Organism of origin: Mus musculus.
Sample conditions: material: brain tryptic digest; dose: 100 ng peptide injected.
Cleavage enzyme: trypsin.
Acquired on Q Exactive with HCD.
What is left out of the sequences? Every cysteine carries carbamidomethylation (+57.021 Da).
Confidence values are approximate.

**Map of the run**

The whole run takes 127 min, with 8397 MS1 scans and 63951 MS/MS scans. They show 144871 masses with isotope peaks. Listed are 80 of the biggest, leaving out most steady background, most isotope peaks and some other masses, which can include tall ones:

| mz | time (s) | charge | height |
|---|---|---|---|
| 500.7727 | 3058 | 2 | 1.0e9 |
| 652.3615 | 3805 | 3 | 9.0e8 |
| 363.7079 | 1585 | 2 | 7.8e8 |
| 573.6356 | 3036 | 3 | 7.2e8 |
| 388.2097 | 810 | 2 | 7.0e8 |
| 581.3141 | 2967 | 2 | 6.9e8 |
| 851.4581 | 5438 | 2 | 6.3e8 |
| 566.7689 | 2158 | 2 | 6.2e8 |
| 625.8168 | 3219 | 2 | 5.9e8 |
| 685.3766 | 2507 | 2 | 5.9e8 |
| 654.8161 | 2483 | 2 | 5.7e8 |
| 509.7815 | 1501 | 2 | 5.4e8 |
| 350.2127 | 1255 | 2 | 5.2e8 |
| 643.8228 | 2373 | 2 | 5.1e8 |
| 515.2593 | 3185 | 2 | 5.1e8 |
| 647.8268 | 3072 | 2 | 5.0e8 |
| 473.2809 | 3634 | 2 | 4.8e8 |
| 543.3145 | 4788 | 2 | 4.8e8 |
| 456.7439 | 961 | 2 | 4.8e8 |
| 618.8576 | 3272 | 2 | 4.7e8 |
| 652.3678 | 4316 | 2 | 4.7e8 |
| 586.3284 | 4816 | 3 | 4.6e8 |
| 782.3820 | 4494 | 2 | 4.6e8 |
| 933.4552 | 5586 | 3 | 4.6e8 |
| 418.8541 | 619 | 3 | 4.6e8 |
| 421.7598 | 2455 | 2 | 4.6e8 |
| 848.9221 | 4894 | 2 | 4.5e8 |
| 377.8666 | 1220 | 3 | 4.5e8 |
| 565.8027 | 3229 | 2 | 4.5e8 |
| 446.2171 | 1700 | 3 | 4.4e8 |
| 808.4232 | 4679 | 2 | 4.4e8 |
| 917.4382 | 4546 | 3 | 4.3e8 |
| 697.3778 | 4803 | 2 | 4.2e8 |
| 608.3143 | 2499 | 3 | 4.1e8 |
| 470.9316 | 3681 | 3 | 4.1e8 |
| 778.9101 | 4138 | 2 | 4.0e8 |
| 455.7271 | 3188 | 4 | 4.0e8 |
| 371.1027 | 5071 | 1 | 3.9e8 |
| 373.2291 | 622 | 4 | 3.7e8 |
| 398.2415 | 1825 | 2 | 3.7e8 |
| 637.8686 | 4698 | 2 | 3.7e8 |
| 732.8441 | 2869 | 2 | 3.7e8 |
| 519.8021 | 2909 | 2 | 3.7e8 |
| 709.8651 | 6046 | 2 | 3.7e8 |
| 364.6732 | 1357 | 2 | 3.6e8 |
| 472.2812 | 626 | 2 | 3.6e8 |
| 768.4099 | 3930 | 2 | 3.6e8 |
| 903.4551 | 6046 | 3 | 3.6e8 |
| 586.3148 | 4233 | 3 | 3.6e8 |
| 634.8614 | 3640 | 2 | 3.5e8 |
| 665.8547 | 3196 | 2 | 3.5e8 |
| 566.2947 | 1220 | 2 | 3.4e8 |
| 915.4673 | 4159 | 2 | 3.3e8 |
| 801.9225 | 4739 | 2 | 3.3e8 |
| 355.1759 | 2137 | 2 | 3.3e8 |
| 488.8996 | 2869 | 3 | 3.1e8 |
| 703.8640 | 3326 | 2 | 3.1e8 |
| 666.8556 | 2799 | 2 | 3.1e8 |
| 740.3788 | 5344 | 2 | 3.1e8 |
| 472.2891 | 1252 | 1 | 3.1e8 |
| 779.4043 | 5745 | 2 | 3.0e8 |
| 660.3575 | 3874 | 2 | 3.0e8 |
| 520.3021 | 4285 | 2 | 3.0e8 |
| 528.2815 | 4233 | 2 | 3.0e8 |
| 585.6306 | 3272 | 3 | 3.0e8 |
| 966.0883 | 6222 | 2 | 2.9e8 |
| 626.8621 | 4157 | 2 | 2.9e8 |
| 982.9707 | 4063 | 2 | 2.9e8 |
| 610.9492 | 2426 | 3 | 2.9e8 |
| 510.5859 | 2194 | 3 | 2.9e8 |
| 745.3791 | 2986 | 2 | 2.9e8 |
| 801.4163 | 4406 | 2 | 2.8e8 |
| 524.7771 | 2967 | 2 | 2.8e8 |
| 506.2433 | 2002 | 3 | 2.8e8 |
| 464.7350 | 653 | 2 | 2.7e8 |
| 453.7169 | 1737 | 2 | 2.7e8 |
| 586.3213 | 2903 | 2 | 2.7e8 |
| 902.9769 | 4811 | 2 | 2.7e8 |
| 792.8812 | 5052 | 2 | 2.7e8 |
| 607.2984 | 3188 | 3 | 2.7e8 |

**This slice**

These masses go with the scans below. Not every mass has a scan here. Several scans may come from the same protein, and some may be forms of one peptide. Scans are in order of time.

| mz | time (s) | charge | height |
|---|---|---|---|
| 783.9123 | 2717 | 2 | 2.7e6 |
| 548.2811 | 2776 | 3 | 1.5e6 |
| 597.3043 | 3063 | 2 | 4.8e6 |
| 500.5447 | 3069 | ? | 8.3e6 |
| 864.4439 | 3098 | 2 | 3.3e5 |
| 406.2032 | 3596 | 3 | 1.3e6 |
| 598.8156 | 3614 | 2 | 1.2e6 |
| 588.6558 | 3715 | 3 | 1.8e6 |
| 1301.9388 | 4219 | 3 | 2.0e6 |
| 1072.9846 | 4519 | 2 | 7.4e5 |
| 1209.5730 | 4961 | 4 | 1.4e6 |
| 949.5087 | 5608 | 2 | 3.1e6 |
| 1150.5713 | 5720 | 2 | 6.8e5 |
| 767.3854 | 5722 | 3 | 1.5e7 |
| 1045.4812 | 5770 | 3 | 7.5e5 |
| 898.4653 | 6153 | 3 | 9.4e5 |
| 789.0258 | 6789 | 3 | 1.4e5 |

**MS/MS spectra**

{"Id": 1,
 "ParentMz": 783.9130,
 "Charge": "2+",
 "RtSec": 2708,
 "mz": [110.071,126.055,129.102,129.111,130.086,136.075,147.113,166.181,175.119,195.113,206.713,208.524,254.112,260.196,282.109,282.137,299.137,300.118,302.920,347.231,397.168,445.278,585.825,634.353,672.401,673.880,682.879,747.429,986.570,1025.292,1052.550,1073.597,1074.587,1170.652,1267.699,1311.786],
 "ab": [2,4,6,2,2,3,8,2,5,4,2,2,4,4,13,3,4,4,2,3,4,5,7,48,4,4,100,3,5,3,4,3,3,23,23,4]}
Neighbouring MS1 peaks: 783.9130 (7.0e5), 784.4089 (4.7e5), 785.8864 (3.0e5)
Match: DSPPPSSNIVQGQIK (0.99)
Fragment ions: y13^2 682.879 | y12^2 634.353 | y12 1267.699 | y11 1170.652 | b3-18 282.109 | y1 147.113 | y11^2 585.825 | y1-18 129.102 | y9 986.570 | y4 445.278 | PP internal 195.113 | y6 672.401 | y2 260.196 | b3 300.118 | b4 397.168 | y13-18^2 673.880 | y10 1073.597 | y1-17 130.086

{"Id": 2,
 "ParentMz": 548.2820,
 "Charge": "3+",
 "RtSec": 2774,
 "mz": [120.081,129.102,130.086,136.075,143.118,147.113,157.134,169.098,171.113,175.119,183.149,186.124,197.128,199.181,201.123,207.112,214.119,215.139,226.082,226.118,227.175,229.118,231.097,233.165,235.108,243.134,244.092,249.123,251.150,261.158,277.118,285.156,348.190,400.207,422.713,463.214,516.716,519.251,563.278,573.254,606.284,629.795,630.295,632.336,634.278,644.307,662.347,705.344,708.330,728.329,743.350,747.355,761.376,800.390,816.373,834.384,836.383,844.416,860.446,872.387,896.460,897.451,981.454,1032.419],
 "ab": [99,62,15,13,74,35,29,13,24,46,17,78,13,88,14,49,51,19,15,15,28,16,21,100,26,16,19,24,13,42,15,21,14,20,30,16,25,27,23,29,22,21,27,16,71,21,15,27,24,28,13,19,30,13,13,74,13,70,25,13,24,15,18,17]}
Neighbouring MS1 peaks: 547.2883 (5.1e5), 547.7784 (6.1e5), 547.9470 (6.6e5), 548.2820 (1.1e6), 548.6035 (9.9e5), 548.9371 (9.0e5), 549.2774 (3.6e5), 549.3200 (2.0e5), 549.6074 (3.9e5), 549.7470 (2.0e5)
Match: ILEFENPHVTSNNK via the M+1 peak (0.85) / another sequence or form (0.15)
Fragment ions: imm. F 120.081 | a2 199.181 | y1-18 129.102 | y2 261.158 | y1 147.113 | b2 227.175 | y12^2 708.330 | y8 896.460 | y5 563.278 | y7^2 400.207 | b5 632.336 | y6 662.347 | y1-17 130.086

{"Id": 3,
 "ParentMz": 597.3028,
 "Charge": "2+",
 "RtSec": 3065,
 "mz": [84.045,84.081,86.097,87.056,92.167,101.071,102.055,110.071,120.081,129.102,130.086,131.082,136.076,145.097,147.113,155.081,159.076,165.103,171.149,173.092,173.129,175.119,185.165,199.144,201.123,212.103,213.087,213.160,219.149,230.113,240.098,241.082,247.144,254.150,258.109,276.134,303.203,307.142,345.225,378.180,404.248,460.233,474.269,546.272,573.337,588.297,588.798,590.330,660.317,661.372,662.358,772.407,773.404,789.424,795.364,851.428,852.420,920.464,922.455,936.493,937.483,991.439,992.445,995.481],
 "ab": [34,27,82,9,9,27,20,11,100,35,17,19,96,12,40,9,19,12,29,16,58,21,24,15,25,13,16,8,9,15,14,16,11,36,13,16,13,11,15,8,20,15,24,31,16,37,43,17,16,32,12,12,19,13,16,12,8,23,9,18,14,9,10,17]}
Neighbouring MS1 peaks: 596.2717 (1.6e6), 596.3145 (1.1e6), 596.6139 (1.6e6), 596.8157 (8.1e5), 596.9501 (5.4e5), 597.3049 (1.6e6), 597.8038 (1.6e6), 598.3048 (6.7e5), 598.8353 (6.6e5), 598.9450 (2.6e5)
Match: QEFQAWTGVK (0.99)
Fragment ions: imm. F 120.081 | prec-18^2 iso1 588.798 | y1 147.113 | prec-18^2 588.297 | y1-18 129.102 | imm. E-18 84.045 | y6 661.372 | imm. K-17 84.081 | a1 101.071 | y4 404.248 | imm. E 102.055 | y8 936.493 | y1-17 130.086 | y5 590.330 | b2-17 241.082 | a2 230.113 | y8-17^2 460.233 | b2-18 240.098 | y7 789.424 | b2 258.109 | y3 303.203

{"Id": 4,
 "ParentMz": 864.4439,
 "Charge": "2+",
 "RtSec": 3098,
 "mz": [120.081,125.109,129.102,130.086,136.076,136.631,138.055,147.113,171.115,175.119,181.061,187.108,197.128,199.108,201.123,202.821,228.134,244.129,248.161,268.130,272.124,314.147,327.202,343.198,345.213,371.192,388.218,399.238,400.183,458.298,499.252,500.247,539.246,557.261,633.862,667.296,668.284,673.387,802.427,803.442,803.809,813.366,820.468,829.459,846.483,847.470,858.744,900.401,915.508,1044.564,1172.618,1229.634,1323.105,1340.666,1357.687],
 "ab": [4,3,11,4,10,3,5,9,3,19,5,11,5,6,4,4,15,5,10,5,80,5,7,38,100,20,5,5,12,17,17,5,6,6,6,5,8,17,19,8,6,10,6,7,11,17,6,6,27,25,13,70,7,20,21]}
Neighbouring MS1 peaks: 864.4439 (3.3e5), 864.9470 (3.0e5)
Match: VGDVQGQELESQLPTK (0.99)
Fragment ions: y3 345.213 | b3 272.124 | y11 1229.634 | a4 343.198 | y8 915.508 | y9 1044.564 | y12 1357.687 | y12-17 1340.666 | b4 371.192 | y7 802.427 | y4 458.298 | b5 499.252 | y6 673.387 | VQ internal 228.134 | y10 1172.618 | GDVQ internal 400.183 | a2 129.102 | y2 248.161 | b8 813.366 | y1 147.113 | y3-18 327.202 | b6-17 539.246 | PT internal 199.108 | b7-17 667.296 | a3 244.129 | QGQ internal 314.147 | y1-17 130.086

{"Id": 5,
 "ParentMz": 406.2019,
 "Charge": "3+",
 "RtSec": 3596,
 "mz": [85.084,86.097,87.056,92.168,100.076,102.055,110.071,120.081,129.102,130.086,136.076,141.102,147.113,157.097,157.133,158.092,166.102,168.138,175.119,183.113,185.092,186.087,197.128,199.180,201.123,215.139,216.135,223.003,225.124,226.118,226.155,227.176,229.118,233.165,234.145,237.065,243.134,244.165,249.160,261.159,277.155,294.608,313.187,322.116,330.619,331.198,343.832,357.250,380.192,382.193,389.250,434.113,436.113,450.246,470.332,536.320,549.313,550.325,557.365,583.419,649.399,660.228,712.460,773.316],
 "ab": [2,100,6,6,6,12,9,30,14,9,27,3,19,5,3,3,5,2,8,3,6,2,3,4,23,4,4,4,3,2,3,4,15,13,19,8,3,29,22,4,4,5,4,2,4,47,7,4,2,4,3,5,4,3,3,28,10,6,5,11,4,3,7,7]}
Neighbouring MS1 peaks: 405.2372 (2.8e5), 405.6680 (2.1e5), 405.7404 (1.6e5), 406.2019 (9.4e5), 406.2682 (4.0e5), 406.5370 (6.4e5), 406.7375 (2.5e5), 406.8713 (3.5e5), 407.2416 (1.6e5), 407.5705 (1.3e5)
Match: unassigned

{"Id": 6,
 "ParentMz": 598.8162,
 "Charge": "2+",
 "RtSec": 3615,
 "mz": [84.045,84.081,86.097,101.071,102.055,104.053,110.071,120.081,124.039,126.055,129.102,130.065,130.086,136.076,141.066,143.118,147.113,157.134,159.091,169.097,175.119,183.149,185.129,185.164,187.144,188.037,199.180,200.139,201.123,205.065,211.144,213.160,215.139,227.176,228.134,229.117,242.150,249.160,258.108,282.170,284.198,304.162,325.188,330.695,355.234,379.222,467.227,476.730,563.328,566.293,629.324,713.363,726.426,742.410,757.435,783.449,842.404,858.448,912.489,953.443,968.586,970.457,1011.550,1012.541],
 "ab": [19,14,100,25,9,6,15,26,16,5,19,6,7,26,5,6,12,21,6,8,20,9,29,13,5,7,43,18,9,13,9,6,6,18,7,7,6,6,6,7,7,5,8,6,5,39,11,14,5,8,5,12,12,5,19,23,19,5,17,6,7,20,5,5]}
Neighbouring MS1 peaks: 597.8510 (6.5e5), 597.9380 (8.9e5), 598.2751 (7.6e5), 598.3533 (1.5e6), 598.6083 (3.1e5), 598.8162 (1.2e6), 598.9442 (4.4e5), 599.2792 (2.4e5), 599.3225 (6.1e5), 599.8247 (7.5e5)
Match: LLQEFVYER (0.99)
Fragment ions: imm. L/I 86.097 | a2 199.180 | imm. Y 136.076 | imm. F 120.081 | imm. Q 101.071 | y1 175.119 | y7 970.457 | y6 842.404 | imm. E-18 84.045 | b2 227.176 | y7-18^2 476.730 | y5 713.363 | y3 467.227 | imm. E 102.055 | y4 566.293 | y7-17 953.443 | y2 304.162 | b3 355.234
Likely interfering peptide: ALVEGPLNNLR, charge 2, m/z 598.35; its peaks: b2 185.129 | b3 284.198 | y6 726.426 | y7 783.449 | y8 912.489

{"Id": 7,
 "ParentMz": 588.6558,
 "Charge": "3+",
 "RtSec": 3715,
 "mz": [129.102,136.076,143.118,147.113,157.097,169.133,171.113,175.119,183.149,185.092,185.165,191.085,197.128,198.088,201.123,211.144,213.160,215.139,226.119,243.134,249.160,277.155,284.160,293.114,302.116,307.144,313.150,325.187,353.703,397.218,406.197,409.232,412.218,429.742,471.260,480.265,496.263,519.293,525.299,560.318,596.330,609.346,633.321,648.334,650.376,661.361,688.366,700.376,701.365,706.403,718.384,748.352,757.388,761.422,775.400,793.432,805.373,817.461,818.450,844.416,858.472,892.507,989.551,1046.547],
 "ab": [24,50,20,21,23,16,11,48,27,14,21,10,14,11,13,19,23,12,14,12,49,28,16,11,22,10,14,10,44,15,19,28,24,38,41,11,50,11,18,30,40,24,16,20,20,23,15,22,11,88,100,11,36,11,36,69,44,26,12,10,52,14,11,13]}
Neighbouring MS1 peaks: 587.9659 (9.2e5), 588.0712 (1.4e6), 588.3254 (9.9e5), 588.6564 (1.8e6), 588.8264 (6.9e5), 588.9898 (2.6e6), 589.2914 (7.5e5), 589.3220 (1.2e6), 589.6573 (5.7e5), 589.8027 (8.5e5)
Match: ISEKKMSTPIEVLCK via the M+1 peak (0.99)
Fragment ions: y7 858.472 | y8-18^2 471.260 | y7^2 429.742 | y1-18 129.102 | b6-17 700.376 | y1 147.113 | y5 648.334 | y9 1046.547 | b2 201.123 | y8^2 480.265 | y4 519.293 | y6 761.422 | y2 307.144
Likely interfering peptide: SPQVLYSPVSPLSPHR, charge 3, m/z 588.65; its peaks: y1 175.119 | b2 185.092 | b3 313.150 | y3 409.232 | b4 412.218 | y4 496.263 | b5 525.299 | y5 609.346 | b6 688.366 | y6 706.403 | b7 775.400 | y7 793.432 | y9 989.551

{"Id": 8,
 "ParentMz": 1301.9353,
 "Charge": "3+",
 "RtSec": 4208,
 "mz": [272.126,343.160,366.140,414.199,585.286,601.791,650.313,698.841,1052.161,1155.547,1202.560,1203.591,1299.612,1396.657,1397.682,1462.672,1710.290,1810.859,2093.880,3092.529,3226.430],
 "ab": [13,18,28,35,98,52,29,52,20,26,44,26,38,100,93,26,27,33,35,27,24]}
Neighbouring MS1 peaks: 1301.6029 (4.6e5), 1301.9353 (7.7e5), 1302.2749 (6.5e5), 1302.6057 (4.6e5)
Match: not identified

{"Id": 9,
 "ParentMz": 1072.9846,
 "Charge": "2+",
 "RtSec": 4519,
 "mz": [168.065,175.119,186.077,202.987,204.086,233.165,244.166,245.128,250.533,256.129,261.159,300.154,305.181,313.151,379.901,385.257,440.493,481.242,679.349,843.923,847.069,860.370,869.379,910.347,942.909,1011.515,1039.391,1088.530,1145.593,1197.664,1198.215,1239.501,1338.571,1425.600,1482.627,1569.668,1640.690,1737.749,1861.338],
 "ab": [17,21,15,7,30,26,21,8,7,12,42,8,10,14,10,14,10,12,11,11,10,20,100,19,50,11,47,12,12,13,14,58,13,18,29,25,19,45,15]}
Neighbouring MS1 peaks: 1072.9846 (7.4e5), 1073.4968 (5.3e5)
Match: LFFPASGSVSIECTECGQR (0.99)
Fragment ions: y16^2 869.379 | y10 1239.501 | y17^2 942.909 | y8 1039.391 | y16 1737.749 | b2 261.159 | y13 1482.627 | a2 233.165 | y14 1569.668 | y1 175.119 | y16-18^2 860.370 | y15 1640.690 | y7 910.347 | y12 1425.600 | PASG internal 313.151 | y11 1338.571 | PAS internal 256.129 | FP internal 245.128

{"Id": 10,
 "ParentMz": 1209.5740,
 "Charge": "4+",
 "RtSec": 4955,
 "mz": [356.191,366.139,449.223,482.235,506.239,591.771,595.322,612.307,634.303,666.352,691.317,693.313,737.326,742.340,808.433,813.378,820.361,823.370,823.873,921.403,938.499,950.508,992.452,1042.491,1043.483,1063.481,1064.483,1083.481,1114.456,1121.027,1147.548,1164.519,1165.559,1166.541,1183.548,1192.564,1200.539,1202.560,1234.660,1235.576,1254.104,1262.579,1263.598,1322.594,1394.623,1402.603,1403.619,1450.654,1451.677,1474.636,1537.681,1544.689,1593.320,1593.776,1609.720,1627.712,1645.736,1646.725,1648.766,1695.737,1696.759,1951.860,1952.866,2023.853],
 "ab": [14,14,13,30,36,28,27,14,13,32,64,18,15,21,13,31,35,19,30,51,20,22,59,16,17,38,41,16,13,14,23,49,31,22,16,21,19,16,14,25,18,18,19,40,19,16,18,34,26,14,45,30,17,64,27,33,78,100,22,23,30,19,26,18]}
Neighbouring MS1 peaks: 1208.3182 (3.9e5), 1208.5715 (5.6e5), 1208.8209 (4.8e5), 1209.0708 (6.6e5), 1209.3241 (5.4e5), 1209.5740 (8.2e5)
Match: no reliable match

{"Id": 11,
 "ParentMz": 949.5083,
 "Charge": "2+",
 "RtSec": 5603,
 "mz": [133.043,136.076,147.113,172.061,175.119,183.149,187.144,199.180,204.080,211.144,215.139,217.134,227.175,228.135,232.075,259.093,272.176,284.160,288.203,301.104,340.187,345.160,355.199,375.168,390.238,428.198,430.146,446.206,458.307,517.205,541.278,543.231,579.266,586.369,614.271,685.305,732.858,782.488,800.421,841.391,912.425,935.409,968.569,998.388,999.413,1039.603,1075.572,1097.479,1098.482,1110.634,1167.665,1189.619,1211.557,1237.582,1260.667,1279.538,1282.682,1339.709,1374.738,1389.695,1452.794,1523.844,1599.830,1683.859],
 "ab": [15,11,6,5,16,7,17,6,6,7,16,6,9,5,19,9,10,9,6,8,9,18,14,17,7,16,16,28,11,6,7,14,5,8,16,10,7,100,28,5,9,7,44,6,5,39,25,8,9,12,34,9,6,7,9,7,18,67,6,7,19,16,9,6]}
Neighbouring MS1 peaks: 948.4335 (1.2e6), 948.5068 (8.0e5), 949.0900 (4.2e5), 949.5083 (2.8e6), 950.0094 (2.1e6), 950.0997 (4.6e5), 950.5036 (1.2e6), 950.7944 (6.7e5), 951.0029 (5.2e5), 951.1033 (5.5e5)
Match: TICALGDGAAWPVQGLIR (0.99)
Fragment ions: y7 782.488 | y13 1339.709 | y8 968.569 | y9 1039.603 | y11 1167.665 | b4 446.206 | y14 1452.794 | CA internal 232.075 | y12 1282.682 | ICA internal 345.160 | a2 187.144 | b3 375.168 | y1 175.119 | b4-18 428.198 | b2 215.139 | y15 1523.844 | imm. C(cam) 133.043 | y10 1110.634 | y4 458.307 | LI internal 227.175 | b10-18 912.425 | y5 586.369 | b5-18 541.278 | y16 1683.859 | y2 288.203 | LI-28 internal 199.180 | CA-28 internal 204.080 | b9-18 841.391 | VQ internal 228.135

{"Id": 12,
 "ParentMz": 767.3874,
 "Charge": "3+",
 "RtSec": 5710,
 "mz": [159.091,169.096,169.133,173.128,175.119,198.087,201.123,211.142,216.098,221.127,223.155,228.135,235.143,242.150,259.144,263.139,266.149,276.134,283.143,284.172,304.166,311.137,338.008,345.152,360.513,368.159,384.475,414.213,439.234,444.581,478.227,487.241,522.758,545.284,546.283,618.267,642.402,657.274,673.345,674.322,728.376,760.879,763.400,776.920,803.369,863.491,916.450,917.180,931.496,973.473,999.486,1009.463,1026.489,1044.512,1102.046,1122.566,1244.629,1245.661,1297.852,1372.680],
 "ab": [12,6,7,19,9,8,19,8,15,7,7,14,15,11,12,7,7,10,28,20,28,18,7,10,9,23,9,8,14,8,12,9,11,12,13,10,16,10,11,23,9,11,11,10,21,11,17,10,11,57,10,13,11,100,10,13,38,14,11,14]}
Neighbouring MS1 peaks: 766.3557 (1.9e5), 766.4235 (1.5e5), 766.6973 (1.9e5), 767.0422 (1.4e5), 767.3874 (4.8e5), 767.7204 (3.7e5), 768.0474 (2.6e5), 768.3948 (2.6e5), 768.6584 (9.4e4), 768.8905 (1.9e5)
Match: VGFYVNTFQSIAGLEENFHK (0.99)
Fragment ions: y9 1044.512 | y8 973.473 | y11 1244.629 | FY-28 internal 283.143 | b3 304.166 | GFY internal 368.159 | y5 674.322 | y6 803.369 | y2 284.172 | SI-28 internal 173.128 | SI internal 201.123 | FY internal 311.137 | y7 916.450 | NT internal 216.098 | YV-28 internal 235.143 | y12 1372.680 | YVNT internal 478.227 | y4 545.284 | IAG internal 242.150 | y9^2 522.758 | FQ internal 276.134 | y8^2 487.241 | NT-18 internal 198.087 | y3-17 414.213 | YV internal 263.139

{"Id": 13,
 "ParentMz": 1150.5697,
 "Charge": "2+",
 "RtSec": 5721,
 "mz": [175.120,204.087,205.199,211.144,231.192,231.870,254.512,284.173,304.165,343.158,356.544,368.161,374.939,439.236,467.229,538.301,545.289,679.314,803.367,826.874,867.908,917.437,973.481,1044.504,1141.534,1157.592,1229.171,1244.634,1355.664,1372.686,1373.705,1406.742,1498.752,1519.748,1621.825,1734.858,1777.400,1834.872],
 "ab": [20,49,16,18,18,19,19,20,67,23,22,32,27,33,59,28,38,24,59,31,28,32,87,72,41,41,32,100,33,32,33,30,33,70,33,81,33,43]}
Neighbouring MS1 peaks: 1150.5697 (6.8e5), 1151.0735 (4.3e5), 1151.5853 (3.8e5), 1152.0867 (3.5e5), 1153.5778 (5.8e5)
Same neutral mass as scan 12, in a different charge state and at about the same time. Shared peaks include that scan's b3, y2, y4, y6, y8, y9, y11 and y12.
Match: VGFYVNTFQSIAGLEENFHK (0.99)
Fragment ions: y11 1244.634 | y8 973.481 | y15 1734.858 | y9 1044.504 | y13 1519.748 | b3 304.165 | b4 467.229 | y6 803.367 | y10 1157.592 | y4 545.289 | y12-17 1355.664 | a4 439.236 | GFY internal 368.161 | y12 1372.686 | y2 284.173

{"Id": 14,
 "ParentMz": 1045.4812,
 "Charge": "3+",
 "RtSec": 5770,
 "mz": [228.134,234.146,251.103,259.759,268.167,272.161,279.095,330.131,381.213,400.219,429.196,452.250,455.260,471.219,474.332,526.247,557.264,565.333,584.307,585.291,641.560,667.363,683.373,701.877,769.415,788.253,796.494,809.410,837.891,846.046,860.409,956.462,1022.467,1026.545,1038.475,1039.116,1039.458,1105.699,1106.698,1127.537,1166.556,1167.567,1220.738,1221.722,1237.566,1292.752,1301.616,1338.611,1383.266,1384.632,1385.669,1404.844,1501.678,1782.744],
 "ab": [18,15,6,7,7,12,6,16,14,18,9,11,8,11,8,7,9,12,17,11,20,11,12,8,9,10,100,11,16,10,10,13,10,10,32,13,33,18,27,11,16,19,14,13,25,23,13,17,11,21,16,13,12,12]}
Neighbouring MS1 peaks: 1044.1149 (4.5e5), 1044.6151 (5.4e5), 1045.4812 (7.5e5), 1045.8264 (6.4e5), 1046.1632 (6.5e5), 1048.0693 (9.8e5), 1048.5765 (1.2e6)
Match: TAVQPAVCQVIGMYDYTAQNDDELAFSK (0.90)
Fragment ions: y9 1038.475 | y11 1237.566 | b4 400.219 | y12 1338.611 | y2 234.146 | y3 381.213 | y5 565.333 | y13 1501.678 | b3 272.161 | y4 452.250 | y7 809.410 | DELA internal 429.196 | PAV internal 268.167

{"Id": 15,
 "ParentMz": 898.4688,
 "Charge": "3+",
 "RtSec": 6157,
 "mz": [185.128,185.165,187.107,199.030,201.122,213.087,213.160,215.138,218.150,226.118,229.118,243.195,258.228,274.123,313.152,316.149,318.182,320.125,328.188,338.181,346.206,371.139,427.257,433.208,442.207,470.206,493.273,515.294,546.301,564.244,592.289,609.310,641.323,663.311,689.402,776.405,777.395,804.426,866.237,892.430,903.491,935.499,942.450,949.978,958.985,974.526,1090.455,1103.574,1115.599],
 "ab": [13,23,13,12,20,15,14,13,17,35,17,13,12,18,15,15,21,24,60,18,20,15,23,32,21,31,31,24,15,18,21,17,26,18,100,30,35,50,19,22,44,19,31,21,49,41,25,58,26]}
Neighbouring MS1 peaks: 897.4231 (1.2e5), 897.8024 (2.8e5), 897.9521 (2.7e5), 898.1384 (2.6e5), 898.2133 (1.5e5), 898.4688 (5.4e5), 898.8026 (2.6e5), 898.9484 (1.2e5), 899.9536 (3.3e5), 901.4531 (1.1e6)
Match: unknown

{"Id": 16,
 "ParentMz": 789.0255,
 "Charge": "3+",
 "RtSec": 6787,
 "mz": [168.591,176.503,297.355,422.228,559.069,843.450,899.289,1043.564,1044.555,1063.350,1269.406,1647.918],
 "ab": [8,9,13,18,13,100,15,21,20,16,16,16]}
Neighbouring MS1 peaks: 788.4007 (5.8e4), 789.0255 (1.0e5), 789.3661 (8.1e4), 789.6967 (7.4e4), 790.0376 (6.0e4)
Match: unknown

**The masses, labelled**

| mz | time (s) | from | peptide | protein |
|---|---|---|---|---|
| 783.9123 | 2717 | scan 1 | DSPPPSSNIVQGQIK | Wdr7 |
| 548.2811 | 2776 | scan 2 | ILEFENPHVTSNNK via the M+1 peak | Ift22 |
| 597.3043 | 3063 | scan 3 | QEFQAWTGVK | Map6d1 |
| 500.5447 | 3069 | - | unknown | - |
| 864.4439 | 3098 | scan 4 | VGDVQGQELESQLPTK | Vcpip1 |
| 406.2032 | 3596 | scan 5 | unknown | - |
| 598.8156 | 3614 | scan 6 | LLQEFVYER | Grm1 |
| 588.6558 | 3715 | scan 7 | ISEKKMSTPIEVLCK via the M+1 peak | Csnk1e (or a close relative) |
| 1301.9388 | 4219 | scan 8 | unknown | - |
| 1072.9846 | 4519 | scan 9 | LFFPASGSVSIECTECGQR | Vcpip1 |
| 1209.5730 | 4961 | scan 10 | unknown | - |
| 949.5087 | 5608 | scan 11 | TICALGDGAAWPVQGLIR | Ndufv1 |
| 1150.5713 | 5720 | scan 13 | VGFYVNTFQSIAGLEENFHK | Bin1 |
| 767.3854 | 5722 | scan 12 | VGFYVNTFQSIAGLEENFHK | Bin1 |
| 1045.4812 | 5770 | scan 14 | TAVQPAVCQVIGMYDYTAQNDDELAFSK | Itsn1 |
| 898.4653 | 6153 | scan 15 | unknown | - |
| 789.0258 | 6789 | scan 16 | unknown | - |

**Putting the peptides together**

- Scans 4 and 9: 2 peptides of Deubiquitinating protein VCPIP1 (Vcpip1, Q8CDG3). These scans cover residues 57-75 and 675-690 of its 1220 residues.